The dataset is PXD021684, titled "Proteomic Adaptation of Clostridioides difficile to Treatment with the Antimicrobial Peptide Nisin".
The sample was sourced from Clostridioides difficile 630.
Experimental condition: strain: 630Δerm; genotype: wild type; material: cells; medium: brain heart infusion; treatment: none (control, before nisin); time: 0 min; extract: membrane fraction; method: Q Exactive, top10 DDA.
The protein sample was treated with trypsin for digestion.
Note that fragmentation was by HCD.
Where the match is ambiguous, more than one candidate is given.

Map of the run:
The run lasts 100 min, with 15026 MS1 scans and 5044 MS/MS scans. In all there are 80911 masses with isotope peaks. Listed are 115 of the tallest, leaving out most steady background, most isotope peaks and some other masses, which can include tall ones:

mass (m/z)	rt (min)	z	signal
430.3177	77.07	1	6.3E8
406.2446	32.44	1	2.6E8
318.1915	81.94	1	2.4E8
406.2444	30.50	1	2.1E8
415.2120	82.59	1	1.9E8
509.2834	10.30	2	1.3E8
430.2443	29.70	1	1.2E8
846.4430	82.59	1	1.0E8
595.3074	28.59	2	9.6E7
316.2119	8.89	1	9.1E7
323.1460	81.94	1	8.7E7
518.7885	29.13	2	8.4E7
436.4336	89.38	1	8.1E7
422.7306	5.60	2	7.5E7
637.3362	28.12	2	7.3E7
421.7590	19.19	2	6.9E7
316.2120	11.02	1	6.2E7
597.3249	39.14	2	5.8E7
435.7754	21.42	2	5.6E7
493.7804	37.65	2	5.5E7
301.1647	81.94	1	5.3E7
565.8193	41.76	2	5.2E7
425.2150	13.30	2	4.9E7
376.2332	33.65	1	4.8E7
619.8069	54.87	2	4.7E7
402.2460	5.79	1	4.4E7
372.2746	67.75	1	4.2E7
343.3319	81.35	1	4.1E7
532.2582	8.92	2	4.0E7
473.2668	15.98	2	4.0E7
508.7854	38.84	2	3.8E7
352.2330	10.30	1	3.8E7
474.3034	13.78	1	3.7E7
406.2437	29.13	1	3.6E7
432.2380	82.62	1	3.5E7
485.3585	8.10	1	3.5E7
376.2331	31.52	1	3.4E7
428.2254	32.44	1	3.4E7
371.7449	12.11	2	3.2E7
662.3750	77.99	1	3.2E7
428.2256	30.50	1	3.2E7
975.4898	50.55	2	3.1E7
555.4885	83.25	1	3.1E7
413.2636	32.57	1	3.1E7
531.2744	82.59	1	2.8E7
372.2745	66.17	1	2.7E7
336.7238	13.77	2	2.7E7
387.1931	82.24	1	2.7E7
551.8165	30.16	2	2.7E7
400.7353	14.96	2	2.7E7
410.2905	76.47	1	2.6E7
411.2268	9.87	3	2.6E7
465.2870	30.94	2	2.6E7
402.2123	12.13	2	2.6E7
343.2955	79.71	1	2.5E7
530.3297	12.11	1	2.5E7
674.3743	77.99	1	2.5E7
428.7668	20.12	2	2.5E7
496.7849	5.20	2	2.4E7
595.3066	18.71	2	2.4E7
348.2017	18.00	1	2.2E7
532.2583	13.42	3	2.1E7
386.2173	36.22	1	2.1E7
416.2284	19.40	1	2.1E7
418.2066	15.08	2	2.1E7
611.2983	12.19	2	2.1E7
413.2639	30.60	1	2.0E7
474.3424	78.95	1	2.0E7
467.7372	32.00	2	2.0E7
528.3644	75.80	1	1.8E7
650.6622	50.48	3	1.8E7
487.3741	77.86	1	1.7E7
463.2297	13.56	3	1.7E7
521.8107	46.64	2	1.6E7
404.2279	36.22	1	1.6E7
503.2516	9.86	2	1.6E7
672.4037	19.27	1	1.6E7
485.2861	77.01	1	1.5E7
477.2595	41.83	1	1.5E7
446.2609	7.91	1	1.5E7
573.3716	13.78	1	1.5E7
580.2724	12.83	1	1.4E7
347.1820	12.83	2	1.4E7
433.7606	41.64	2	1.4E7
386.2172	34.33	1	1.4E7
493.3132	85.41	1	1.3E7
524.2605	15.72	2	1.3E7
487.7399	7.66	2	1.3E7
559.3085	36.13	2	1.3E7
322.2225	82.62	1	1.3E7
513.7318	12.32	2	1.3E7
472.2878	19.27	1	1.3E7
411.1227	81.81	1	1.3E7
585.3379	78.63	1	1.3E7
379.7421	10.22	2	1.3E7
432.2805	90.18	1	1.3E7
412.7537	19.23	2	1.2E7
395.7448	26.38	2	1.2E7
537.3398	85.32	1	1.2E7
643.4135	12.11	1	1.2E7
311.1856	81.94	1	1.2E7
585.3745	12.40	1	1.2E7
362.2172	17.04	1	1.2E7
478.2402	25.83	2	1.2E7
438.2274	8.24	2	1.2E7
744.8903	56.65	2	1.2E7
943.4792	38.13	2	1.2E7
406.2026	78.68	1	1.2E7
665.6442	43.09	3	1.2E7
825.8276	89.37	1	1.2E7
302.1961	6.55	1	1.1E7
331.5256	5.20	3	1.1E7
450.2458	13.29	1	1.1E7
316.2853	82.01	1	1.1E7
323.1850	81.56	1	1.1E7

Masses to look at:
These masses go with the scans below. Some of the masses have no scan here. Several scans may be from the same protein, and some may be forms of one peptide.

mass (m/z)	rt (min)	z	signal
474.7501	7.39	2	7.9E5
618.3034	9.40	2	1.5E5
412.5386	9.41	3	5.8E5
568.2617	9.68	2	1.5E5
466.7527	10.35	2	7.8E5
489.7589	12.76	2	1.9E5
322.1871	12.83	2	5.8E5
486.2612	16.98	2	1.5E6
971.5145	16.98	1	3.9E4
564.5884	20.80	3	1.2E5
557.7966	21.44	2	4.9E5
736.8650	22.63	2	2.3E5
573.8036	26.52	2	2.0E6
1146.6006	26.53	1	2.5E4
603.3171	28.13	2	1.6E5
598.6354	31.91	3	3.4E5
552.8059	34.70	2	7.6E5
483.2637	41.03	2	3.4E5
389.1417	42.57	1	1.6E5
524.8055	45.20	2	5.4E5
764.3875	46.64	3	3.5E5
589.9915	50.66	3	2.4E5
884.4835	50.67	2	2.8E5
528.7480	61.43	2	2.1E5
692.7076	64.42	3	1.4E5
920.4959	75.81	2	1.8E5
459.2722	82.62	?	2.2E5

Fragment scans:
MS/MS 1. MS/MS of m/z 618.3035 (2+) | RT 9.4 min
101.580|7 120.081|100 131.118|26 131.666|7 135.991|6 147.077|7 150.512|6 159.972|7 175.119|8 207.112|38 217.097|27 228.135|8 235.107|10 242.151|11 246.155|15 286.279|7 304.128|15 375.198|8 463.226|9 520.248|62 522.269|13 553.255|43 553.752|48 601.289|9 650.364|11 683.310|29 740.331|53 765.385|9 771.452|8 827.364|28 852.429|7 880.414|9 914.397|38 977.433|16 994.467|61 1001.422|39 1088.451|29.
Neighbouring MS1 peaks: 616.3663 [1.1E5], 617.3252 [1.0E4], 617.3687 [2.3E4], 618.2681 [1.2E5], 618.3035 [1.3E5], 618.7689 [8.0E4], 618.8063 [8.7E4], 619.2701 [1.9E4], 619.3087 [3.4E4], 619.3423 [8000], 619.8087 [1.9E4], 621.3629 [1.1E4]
Fragment annotation:
mz,ion
175.119,y1 +R
246.155,y2 +A
375.198,y3 +E
522.269,y4 +F
650.364,y5 +K
765.385,y6 +D
880.414,y7 +D
994.467,y8 +N
242.151,b2 +IQ
977.433,y8-NH3
553.255,y9-NH3 2+
120.081,immonium F
553.752,y9-NH3 2+ iso1
Match: IQNDDKFEAR
Confidence: confident

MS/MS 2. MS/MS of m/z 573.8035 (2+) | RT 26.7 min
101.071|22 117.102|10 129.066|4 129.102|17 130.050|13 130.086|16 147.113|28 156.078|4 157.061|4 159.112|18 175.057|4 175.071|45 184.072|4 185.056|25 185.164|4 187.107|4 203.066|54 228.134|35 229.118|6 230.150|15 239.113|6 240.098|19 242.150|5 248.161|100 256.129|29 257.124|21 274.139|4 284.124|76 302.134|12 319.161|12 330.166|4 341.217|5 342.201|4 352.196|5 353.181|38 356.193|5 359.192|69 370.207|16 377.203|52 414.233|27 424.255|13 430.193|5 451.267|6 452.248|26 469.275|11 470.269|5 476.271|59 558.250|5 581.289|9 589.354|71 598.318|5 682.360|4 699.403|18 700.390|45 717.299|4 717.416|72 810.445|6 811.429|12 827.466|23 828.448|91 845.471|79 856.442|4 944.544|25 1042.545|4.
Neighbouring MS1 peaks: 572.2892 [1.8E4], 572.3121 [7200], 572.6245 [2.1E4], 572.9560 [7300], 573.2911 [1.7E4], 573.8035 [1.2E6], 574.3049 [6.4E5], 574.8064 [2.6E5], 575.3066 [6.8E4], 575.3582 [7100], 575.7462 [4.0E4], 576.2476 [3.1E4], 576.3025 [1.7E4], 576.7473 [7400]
Fragment annotation:
mz,ion
147.113,y1 +K
248.161,y2 +T
377.203,y3 +E
476.271,y4 +V
589.354,y5 +L
717.416,y6 +Q
845.471,y7 +Q
944.544,y8 +V
203.066,b2 +DS
302.134,b3 +V
430.193,b4 +Q
558.250,b5 +Q
129.102,y1-H2O
130.086,y1-NH3
230.150,y2-H2O
359.192,y3-H2O
699.403,y6-H2O
700.390,y6-NH3
827.466,y7-H2O
828.448,y7-NH3
414.233,y7-H2O 2+
185.056,b2-H2O
284.124,b3-H2O
175.071,a2
274.139,a3
159.112,internal-SV-CO
187.107,internal-SV
228.134,internal-VQ
229.118,internal-VE
242.150,internal-QL
257.124,internal-QQ
330.166,internal-VET
341.217,internal-QLV
342.201,internal-LVE
356.193,internal-VQQ
370.207,internal-QQL
469.275,internal-VQQL
101.071,immonium Q
Match: DSVQQLVETK
Confidence: confident

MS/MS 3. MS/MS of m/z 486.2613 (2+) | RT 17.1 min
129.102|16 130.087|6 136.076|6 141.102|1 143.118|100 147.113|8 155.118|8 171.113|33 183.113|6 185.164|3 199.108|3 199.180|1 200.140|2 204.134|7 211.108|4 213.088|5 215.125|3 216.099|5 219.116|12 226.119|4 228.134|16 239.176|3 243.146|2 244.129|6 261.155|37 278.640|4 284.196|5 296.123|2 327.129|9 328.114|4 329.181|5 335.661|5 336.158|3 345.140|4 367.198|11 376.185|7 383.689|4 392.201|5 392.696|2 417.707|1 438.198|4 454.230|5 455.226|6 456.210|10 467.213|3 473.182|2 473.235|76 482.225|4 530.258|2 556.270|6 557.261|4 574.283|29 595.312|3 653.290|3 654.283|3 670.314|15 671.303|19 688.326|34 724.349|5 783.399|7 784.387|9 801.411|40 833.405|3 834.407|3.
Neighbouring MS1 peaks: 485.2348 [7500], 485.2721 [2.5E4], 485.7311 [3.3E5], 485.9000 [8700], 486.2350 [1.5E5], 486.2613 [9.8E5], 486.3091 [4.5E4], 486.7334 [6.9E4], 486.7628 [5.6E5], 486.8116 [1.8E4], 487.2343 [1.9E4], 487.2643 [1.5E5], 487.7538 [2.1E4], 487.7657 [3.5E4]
Fragment annotation:
mz,ion
147.113,y1 +K
261.155,y2 +N
376.185,y3 +D
473.235,y4 +P
574.283,y5 +T
688.326,y6 +N
801.411,y7 +L
171.113,b2 +GI
284.196,b3 +L
129.102,y1-H2O
130.087,y1-NH3
243.146,y2-H2O
244.129,y2-NH3
455.226,y4-H2O
456.210,y4-NH3
556.270,y5-H2O
557.261,y5-NH3
278.640,y5-H2O 2+
670.314,y6-H2O
671.303,y6-NH3
335.661,y6-H2O 2+
783.399,y7-H2O
784.387,y7-NH3
392.201,y7-H2O 2+
392.696,y7-NH3 2+
143.118,a2
199.108,internal-TP
200.140,internal-LN-CO
213.088,internal-PD
216.099,internal-NT
228.134,internal-LN
327.129,internal-PDN
329.181,internal-LNT
Match: GILNTPDNK
Confidence: confident
Further peaks fit a co-eluting peptide: M[Oxidation]VEIDYGK (2+, m/z 485.73): y2 204.134, y3 367.198, y4 482.225, y5 595.312, y6 724.349

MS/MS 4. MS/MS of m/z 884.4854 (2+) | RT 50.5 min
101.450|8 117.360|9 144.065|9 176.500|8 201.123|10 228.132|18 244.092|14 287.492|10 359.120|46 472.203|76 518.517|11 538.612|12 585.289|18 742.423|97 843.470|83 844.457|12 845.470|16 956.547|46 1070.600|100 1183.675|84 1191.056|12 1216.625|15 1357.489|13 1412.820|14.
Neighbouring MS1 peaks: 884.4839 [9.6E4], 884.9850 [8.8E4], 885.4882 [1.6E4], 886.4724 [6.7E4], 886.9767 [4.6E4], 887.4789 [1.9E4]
Fragment annotation:
mz,ion
742.423,y7
843.470,y8 +T
956.547,y9 +L
1070.600,y10 +N
1183.675,y11 +I
228.132,b2 +IN
472.203,b4 +ED
585.289,b5 +I
244.092,internal-NE
359.120,internal-NED
Match: INEDIINLTPNSGIVR
Confidence: fairly confident

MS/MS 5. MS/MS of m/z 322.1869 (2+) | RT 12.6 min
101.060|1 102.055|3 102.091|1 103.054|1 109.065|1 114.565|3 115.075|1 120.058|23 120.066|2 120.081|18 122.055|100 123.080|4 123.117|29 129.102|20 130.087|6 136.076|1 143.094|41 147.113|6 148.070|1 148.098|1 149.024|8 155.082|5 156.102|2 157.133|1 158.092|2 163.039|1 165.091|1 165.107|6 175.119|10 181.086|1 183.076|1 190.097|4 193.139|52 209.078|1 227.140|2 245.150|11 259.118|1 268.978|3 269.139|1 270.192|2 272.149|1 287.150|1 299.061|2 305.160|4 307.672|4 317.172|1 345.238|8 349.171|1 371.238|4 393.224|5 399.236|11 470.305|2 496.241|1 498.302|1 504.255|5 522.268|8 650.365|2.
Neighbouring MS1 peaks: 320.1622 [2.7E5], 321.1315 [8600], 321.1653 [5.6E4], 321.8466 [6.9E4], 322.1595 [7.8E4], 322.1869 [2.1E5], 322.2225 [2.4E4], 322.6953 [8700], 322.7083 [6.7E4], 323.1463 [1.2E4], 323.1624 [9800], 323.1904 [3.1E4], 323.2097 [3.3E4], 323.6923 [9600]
Fragment annotation: none
Match: no peptide assigned

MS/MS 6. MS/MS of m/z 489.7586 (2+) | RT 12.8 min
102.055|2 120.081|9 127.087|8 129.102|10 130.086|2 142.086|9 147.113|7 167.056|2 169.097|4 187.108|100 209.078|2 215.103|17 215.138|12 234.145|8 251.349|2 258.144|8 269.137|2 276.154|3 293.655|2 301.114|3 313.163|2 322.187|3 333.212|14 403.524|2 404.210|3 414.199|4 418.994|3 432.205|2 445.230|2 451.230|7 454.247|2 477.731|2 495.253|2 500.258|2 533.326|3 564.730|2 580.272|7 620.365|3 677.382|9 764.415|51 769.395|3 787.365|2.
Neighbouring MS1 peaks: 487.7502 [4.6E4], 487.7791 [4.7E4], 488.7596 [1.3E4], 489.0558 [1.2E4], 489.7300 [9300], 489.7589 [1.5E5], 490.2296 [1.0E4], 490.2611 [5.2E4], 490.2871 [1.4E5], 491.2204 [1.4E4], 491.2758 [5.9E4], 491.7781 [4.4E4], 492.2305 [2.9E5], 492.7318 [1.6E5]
Fragment annotation:
mz,ion
147.113,y1 +K
234.145,y2 +S
333.212,y3 +V
533.326,y5 +SI
620.365,y6 +S
677.382,y7 +G
764.415,y8 +S
215.103,b2 +DV
129.102,y1-H2O
130.086,y1-NH3
187.108,a2
Match: DVSGSSIVSK
Confidence: confident

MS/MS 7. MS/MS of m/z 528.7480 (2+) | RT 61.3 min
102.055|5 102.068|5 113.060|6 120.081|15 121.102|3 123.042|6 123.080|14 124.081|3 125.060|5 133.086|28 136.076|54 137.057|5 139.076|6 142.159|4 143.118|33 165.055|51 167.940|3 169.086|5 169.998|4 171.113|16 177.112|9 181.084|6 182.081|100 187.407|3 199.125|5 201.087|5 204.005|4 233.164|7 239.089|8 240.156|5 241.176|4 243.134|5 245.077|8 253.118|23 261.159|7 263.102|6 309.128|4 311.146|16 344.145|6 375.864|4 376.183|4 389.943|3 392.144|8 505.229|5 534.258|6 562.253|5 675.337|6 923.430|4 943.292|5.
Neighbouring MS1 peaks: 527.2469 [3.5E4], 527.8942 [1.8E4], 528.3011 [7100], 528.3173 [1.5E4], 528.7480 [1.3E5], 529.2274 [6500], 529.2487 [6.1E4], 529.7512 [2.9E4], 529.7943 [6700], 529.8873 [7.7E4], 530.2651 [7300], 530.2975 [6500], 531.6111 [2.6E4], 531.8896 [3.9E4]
Fragment annotation:
mz,ion
182.081,y1 +Y
253.118,y2 +A
171.113,b2 +AV
562.253,b5 +EDF
675.337,b6 +L
143.118,a2
534.258,a5
201.087,internal-EA
233.164,internal-FL-CO
243.134,internal-LE
245.077,internal-ED
261.159,internal-FL
263.102,internal-DF
344.145,internal-VED
392.144,internal-EDF
505.229,internal-EDFL
102.055,immonium E
120.081,immonium F
136.076,immonium Y
Match: AVEDFLEAY
Confidence: leaning

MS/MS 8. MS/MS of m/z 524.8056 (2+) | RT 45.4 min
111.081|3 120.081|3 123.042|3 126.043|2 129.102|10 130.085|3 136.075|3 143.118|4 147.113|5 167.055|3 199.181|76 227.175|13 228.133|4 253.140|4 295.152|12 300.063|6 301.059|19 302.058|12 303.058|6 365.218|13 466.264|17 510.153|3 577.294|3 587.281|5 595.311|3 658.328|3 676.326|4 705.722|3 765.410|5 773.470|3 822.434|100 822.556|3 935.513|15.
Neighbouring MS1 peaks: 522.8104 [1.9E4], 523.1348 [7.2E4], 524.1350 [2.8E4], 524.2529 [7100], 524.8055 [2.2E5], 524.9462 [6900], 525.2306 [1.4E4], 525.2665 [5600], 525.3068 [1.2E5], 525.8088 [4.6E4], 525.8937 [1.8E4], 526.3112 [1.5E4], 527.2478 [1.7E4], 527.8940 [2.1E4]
Fragment annotation:
mz,ion
147.113,y1 +K
365.218,y3 +FA
466.264,y4 +T
595.311,y5 +E
765.410,y7 +GL
822.434,y8 +G
935.513,y9 +L
227.175,b2 +LL
129.102,y1-H2O
130.085,y1-NH3
577.294,y5-H2O
199.181,a2
228.133,internal-LGG
120.081,immonium F
Match: LLGGLETFAK
Confidence: confident

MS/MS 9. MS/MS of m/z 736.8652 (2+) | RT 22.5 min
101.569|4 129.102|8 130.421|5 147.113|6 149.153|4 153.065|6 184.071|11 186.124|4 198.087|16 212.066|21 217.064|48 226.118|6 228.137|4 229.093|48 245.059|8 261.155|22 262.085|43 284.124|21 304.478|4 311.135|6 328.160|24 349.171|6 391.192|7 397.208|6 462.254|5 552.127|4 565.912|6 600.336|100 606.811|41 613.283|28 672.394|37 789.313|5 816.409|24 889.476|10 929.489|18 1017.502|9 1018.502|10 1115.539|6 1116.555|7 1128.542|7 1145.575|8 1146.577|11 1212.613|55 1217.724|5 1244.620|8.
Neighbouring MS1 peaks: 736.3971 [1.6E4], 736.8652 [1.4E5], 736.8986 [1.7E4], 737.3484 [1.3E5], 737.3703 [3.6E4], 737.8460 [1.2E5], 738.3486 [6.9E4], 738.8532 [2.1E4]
Fragment annotation:
mz,ion
147.113,y1 +K
349.171,y3 +SD
462.254,y4 +L
672.394,y6 +PL
1017.502,y9 +ESE
1145.575,y10 +Q
1244.620,y11 +V
229.093,b2 +NN
328.160,b3 +V
129.102,y1-H2O
1128.542,y10-NH3
212.066,b2-NH3
311.135,b3-NH3
1018.502,y9 iso1
1146.577,y10 iso1
Match: NNVQESEPLLSDK
Confidence: confident

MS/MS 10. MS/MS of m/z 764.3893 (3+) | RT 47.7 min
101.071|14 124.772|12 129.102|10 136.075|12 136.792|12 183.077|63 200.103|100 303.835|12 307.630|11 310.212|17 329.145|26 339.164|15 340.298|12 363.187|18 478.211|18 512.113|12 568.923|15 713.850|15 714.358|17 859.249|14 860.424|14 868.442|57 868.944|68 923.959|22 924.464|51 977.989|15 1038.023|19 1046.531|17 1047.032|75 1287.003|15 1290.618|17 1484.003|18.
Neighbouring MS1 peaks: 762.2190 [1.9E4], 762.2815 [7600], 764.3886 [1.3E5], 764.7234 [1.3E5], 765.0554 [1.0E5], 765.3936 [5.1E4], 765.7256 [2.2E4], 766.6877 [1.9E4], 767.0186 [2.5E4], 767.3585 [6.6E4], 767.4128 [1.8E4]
Fragment annotation:
mz,ion
363.187,y3 +SEK
478.211,y4 +D
713.850,y12 2+
868.442,y15 2+ +PVI
1046.531,y18 2+ +EVQ
200.103,b2 +AQ
329.145,b3 +E
129.102,y1-H2O
923.959,y16-NH3 2+
1038.023,y18-NH3 2+
183.077,b2-NH3
310.212,internal-PVI
101.071,immonium Q
714.358,y12 2+ iso1
868.944,y15 2+ iso1
Match: AQEVQPVIHDLNEQLVDSEK
Confidence: fairly confident

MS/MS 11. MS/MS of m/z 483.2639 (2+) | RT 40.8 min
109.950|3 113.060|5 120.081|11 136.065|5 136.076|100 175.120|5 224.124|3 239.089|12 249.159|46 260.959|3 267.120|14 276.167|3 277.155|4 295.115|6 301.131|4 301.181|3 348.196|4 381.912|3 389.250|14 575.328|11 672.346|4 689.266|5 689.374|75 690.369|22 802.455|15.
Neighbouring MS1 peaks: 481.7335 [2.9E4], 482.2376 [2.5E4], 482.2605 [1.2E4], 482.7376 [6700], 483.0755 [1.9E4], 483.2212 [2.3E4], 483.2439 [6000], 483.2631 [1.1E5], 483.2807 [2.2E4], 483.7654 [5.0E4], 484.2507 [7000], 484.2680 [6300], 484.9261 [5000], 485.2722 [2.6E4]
Fragment annotation:
mz,ion
175.120,y1 +R
276.167,y2 +T
389.250,y3 +I
575.328,y4 +W
689.374,y5 +N
802.455,y6 +L
277.155,b2 +YL
690.369,b5 +NWI
672.346,b5-H2O
249.159,a2
301.131,internal-NW
136.076,immonium Y
Match: YLNWITR
Confidence: confident

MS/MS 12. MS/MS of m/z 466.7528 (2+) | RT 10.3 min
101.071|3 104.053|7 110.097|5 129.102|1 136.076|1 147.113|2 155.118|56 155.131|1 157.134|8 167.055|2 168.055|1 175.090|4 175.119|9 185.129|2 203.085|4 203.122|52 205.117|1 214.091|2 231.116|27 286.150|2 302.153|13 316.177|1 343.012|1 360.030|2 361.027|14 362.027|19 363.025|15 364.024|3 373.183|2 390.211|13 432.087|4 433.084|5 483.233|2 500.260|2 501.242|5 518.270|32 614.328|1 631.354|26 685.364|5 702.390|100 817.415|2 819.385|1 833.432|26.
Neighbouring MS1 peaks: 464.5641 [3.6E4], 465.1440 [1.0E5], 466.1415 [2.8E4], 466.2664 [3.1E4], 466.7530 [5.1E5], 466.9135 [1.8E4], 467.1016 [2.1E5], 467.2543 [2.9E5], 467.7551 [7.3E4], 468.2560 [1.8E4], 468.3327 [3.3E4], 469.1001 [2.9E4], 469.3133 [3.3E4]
Fragment annotation:
mz,ion
175.119,y1 +R
390.211,y3 +SQ
518.270,y4 +Q
631.354,y5 +I
316.177,y5 2+
702.390,y6 +A
833.432,y7 +M
231.116,b2 +VM
302.153,b3 +A
286.150,y2-NH3
373.183,y3-NH3
500.260,y4-H2O
501.242,y4-NH3
614.328,y5-NH3
685.364,y6-NH3
203.122,a2
157.134,internal-AI-CO
175.090,internal-MA-CO
185.129,internal-AI
203.085,internal-MA
101.071,immonium Q
104.053,immonium M
Match: VMAIQSQR
Confidence: confident

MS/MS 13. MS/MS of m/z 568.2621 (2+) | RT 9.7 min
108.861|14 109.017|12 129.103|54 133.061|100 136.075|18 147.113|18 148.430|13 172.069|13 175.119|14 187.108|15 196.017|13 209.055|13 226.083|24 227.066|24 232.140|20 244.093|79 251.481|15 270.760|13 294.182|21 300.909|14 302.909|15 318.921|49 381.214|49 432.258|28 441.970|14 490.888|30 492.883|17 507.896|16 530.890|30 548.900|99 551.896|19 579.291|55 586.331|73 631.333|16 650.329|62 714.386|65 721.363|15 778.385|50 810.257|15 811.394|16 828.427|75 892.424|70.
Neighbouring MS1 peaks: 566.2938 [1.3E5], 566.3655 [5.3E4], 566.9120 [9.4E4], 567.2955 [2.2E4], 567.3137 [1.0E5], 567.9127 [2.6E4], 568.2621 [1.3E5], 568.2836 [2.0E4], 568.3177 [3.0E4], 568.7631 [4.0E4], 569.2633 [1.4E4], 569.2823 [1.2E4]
Fragment annotation:
mz,ion
175.119,y1 +R
232.140,y2 +G
432.258,y4 +SL
579.291,y5 +M[Oxidation]
650.329,y6 +A
721.363,y7 +A
778.385,y8 +G
892.424,y9 +N
244.093,b2 +DQ
586.331,y6-CH4SO
714.386,y8-CH4SO
828.427,y9-CH4SO
226.083,b2-H2O
227.066,b2-NH3
Match: DQNGAAM[Oxidation]SLGR
Confidence: confident

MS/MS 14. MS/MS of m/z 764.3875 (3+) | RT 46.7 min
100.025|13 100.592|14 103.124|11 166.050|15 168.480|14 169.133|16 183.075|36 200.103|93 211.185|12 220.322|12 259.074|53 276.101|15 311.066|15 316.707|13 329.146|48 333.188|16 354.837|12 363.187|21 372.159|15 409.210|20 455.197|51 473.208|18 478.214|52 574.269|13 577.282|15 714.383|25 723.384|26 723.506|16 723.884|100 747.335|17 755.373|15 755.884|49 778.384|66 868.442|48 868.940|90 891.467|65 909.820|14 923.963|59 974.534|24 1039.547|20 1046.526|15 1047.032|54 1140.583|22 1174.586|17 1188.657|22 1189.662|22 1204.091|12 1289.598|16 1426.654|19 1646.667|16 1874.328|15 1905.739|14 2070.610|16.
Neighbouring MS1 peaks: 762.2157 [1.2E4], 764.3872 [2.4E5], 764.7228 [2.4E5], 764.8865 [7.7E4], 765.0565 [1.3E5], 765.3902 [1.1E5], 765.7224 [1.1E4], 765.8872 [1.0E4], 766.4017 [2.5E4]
The same precursor as scan 10. The peaks in common include that scan's b2, b3, y3, y4, y15 2+ and y18 2+.
Fragment annotation:
mz,ion
363.187,y3 +SEK
478.214,y4 +D
577.282,y5 +V
1174.586,y10
1289.598,y11 +D
1426.654,y12 +H
868.442,y15 2+ +PVI
1046.526,y18 2+ +EVQ
200.103,b2 +AQ
329.146,b3 +E
923.963,y16-NH3 2+
183.075,b2-NH3
868.940,y15 2+ iso1
Match: AQEVQPVIHDLNEQLVDSEK
Confidence: fairly confident

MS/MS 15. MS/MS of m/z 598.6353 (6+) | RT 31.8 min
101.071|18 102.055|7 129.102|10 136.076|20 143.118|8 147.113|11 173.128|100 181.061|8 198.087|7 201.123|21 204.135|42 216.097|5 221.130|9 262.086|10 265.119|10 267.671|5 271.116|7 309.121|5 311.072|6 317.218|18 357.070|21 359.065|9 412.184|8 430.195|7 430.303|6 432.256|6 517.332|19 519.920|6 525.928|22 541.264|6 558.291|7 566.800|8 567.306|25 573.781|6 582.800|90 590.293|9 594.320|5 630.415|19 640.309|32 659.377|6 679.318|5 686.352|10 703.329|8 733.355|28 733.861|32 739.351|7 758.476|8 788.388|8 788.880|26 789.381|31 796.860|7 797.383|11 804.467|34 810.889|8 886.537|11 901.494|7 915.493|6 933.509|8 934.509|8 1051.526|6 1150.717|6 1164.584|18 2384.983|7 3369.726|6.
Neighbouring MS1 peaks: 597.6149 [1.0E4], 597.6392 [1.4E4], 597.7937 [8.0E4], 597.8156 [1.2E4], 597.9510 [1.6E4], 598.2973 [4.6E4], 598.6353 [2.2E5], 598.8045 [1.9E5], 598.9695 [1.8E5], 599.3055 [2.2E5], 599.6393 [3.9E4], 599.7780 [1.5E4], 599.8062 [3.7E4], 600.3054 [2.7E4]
Fragment annotation: none
Match: unknown

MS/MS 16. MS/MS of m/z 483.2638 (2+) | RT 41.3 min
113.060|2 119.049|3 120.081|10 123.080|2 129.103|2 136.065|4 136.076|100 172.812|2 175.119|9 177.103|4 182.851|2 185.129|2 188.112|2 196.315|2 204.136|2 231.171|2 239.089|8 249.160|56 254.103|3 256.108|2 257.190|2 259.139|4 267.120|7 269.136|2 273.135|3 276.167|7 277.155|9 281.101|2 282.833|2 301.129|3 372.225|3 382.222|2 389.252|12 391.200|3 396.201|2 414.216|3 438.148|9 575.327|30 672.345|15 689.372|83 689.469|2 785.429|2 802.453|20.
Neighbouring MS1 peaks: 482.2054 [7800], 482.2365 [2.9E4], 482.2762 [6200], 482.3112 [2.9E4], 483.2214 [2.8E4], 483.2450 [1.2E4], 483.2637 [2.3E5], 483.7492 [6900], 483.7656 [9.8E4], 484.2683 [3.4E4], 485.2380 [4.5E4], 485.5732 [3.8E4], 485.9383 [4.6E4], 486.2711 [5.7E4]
Same precursor as scan 11. Recurring here: that scan's b2, y1, y2, y3, y4, y5 and y6.
Fragment annotation:
mz,ion
175.119,y1 +R
276.167,y2 +T
389.252,y3 +I
575.327,y4 +W
689.372,y5 +N
802.453,y6 +L
277.155,b2 +YL
391.200,b3 +N
259.139,y2-NH3
372.225,y3-NH3
785.429,y6-NH3
672.345,b5-H2O
249.160,a2
273.135,internal-NW-CO
301.129,internal-NW
414.216,internal-LNW
136.076,immonium Y
Match: YLNWITR
Confidence: confident

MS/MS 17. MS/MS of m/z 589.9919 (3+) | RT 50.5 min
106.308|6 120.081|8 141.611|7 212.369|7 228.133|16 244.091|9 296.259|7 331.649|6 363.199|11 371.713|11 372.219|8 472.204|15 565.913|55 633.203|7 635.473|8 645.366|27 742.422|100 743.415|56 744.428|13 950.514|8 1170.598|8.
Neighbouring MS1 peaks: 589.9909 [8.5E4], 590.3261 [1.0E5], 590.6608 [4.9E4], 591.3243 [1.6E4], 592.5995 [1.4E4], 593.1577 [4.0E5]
The same neutral mass as scan 4, in a different charge state and at about the same time. Shared peaks include that scan's b2, b4 and y7.
Fragment annotation:
mz,ion
645.366,y6
742.422,y7 +P
371.713,y7 2+
228.133,b2 +IN
472.204,b4 +ED
363.199,y7-NH3 2+
244.091,internal-NE
Match: INEDIINLTPNSGIVR
Confidence: fairly confident

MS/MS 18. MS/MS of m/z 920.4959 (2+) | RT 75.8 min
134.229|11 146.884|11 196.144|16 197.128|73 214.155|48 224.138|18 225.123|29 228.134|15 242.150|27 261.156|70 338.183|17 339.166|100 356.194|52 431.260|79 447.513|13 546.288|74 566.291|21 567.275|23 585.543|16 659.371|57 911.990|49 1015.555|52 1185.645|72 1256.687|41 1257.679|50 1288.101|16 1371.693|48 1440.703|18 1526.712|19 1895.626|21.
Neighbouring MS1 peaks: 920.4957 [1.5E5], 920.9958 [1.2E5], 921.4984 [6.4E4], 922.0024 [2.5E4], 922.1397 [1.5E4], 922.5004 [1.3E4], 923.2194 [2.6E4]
Fragment annotation:
mz,ion
261.156,y3 +GGK
431.260,y5 +GL
546.288,y6 +D
659.371,y7 +I
1185.645,y12
1256.687,y13 +A
242.150,b2 +QL
356.194,b3 +N
224.138,b2-H2O
225.123,b2-NH3
338.183,b3-H2O
339.166,b3-NH3
566.291,b5-H2O
567.275,b5-NH3
214.155,a2
228.134,internal-LN
Match: QLNLDAGIENIIDGLGGK
Confidence: confident

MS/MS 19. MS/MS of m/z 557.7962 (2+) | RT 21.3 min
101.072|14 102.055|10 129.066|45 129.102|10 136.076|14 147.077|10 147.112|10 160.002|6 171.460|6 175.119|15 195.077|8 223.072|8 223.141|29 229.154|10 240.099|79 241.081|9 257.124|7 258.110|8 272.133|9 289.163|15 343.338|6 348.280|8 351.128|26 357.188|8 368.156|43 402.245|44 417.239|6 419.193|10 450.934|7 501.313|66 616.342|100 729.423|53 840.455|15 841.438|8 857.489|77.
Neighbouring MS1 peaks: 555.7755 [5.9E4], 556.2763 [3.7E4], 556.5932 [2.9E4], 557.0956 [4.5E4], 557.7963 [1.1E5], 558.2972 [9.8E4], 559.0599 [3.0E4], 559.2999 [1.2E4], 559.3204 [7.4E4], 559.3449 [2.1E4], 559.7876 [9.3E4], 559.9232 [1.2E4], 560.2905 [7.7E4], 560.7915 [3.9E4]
Fragment annotation:
mz,ion
175.119,y1 +R
289.163,y2 +N
402.245,y3 +I
501.313,y4 +V
616.342,y5 +D
729.423,y6 +L
857.489,y7 +Q
258.110,b2 +EQ
272.133,y2-NH3
840.455,y7-NH3
240.099,b2-H2O
241.081,b2-NH3
368.156,b3-H2O
102.055,a1
257.124,internal-QQ
101.072,immonium Q
Match: EQQLDVINR
Confidence: confident

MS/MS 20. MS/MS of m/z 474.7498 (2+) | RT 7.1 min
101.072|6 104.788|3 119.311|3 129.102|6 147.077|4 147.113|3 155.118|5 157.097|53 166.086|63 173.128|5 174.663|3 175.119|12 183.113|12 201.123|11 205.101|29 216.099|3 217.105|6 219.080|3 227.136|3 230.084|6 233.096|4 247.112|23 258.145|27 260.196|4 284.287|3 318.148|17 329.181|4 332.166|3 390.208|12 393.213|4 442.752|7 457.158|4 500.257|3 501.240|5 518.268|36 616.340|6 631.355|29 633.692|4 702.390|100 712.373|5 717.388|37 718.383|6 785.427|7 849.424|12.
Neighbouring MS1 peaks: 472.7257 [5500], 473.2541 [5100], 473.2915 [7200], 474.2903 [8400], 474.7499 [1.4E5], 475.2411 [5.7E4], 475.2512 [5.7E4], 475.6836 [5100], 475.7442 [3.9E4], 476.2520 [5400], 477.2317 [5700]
Against scan 12, this peptide measures about 15.99 Da heavier. Shared peaks include that scan's y1, y3, y4, y5 and y6. Shifted by that mass: scan 12's b2 to 247.112, b3 to 318.148, y7 to 849.424.
Fragment annotation:
mz,ion
175.119,y1 +R
390.208,y3 +SQ
518.268,y4 +Q
631.355,y5 +I
702.390,y6 +A
849.424,y7 +M[Oxidation]
247.112,b2 +VM[Oxidation]
318.148,b3 +A
500.257,y4-H2O
501.240,y4-NH3
785.427,y7-CH4SO
183.113,b2-CH4SO
442.752,p-CH4SO 2+
216.099,internal-QS
219.080,internal-M[Oxidation]A
329.181,internal-IQS
332.166,internal-M[Oxidation]AI
101.072,immonium Q
Match: VM[Oxidation]AIQSQR
Confidence: confident

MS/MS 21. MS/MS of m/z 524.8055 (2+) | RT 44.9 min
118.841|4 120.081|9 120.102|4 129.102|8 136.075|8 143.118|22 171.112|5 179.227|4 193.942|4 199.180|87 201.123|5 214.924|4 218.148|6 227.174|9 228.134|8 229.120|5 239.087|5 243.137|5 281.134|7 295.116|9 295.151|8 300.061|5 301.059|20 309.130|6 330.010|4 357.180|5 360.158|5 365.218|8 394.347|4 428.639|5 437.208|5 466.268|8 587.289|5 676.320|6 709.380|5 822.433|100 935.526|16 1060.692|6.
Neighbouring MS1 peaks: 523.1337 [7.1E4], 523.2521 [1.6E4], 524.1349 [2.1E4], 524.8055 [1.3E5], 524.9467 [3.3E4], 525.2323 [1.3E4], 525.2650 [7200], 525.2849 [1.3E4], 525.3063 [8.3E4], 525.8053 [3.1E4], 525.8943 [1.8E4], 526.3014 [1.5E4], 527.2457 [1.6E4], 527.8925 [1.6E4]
The same precursor as scan 8. The peaks in common include that scan's b2, y3, y4, y8 and y9.
Fragment annotation:
mz,ion
218.148,y2 +AK
365.218,y3 +F
466.268,y4 +T
822.433,y8
935.526,y9 +L
227.174,b2 +LL
129.102,y1-H2O
201.123,y2-NH3
199.180,a2
143.118,internal-LG-CO
171.112,internal-LG
228.134,internal-LGG
120.081,immonium F
Match: LLGGLETFAK
Confidence: confident

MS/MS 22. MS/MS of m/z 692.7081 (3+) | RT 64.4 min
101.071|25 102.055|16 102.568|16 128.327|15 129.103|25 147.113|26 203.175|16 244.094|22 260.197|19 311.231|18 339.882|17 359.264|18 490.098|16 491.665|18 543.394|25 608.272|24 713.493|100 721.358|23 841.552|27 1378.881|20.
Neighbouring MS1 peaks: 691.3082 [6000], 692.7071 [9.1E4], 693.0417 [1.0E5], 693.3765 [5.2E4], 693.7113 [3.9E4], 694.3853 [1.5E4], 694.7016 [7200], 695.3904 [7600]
Fragment annotation:
mz,ion
147.113,y1 +K
260.197,y2 +L
359.264,y3 +V
543.394,y5 +LA
713.493,y7 +GL
841.552,y8 +Q
608.272,b5
721.358,b6 +I
129.103,y1-H2O
244.094,internal-DQ
101.071,immonium Q
102.055,immonium E
Match: LISM[Oxidation]M[Oxidation]IAEADQQGLLAVLK
Confidence: fairly confident

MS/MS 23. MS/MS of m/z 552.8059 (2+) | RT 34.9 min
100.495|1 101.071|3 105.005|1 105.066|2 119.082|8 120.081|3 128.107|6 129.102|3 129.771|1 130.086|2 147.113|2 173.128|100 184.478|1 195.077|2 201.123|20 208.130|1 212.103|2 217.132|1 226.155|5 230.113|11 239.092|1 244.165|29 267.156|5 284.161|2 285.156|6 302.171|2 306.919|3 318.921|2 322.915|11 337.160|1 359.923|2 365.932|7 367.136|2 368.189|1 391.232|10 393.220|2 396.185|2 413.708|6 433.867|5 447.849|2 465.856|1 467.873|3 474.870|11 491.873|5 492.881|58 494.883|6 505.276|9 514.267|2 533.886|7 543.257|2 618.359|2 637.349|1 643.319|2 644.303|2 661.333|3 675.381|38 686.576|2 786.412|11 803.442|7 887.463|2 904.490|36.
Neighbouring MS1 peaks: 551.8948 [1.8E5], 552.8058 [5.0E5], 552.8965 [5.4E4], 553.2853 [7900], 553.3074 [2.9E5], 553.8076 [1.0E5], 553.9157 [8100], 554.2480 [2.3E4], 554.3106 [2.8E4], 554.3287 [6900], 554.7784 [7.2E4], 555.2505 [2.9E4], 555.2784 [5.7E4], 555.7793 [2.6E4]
Fragment annotation:
mz,ion
147.113,y1 +K
244.165,y2 +P
391.232,y3 +F
505.276,y4 +N
618.359,y5 +L
675.381,y6 +G
803.442,y7 +Q
904.490,y8 +T
201.123,b2 +SI
302.171,b3 +T
129.102,y1-H2O
130.086,y1-NH3
226.155,y2-H2O
786.412,y7-NH3
887.463,y8-NH3
284.161,b3-H2O
173.128,a2
212.103,internal-TQ-H2O
230.113,internal-TQ
285.156,internal-GLN
101.071,immonium Q
120.081,immonium F
Match: SITQGLNFPK
Confidence: confident

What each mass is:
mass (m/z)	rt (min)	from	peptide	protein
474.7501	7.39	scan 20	VM[Oxidation]AIQSQR	Na(+)/H(+) antiporter (Q183A2)
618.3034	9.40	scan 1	IQNDDKFEAR	Na(+)/H(+) antiporter (Q183A2)
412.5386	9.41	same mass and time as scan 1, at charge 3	IQNDDKFEAR	Na(+)/H(+) antiporter (Q183A2)
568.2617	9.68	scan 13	DQNGAAM[Oxidation]SLGR	plfB
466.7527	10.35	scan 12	VMAIQSQR	Na(+)/H(+) antiporter (Q183A2)
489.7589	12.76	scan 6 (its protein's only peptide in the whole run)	DVSGSSIVSK	PTS system, mannose/fructose/sorbose IID component (Q18AT2) (rests on one peptide)
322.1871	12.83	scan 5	not assigned	-
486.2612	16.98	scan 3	GILNTPDNK	Na(+)/H(+) antiporter (Q183A2)
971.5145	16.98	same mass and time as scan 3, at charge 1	GILNTPDNK	Na(+)/H(+) antiporter (Q183A2)
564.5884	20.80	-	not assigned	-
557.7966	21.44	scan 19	EQQLDVINR	plfB
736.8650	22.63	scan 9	NNVQESEPLLSDK	Na(+)/H(+) antiporter (Q183A2)
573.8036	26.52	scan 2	DSVQQLVETK	Na(+)/H(+) antiporter (Q183A2)
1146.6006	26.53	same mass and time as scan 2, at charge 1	DSVQQLVETK	Na(+)/H(+) antiporter (Q183A2)
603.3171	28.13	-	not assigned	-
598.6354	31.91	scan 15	not assigned	-
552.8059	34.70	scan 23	SITQGLNFPK	Na(+)/H(+) antiporter (Q183A2)
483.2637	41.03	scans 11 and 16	YLNWITR	Na(+)/H(+) antiporter (Q183A2)
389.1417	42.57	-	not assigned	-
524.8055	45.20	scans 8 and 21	LLGGLETFAK	PTS system, glucose-like IIBC component (Q182J8)
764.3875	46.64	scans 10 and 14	AQEVQPVIHDLNEQLVDSEK	Na(+)/H(+) antiporter (Q183A2)
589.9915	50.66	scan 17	INEDIINLTPNSGIVR	PTS system, glucose-like IIBC component (Q182J8)
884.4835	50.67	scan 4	INEDIINLTPNSGIVR	PTS system, glucose-like IIBC component (Q182J8)
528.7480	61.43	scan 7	AVEDFLEAY (uncertain)	PTS system, glucose-like IIBC component (Q182J8), if the peptide is right
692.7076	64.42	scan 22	LISM[Oxidation]M[Oxidation]IAEADQQGLLAVLK	Na(+)/H(+) antiporter (Q183A2)
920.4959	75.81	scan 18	QLNLDAGIENIIDGLGGK	PTS system, glucose-like IIBC component (Q182J8)
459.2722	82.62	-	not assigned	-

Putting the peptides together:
- Scans 1, 2, 3, 9, 10, 11, 12, 14, 16, 20, 22 and 23: 9 peptides of Na(+)/H(+) antiporter (CD630_26691, Q183A2). These scans cover residues 132-141, 432-444, 463-510, 616-622, 624-633 and 639-656 of its 680 residues.
- Scans 4, 8, 17, 18 and 21: 3 peptides of PTS system, glucose-like IIBC component (CD630_25100, Q182J8). These scans cover residues 5-14, 434-451 and 474-489 of its 516 residues. Scan 7 may belong here too.
- Scans 13 and 19: 2 peptides of Formate acetyltransferase (plfB, Q189V5). These scans cover residues 257-267 and 728-736 of its 743 residues.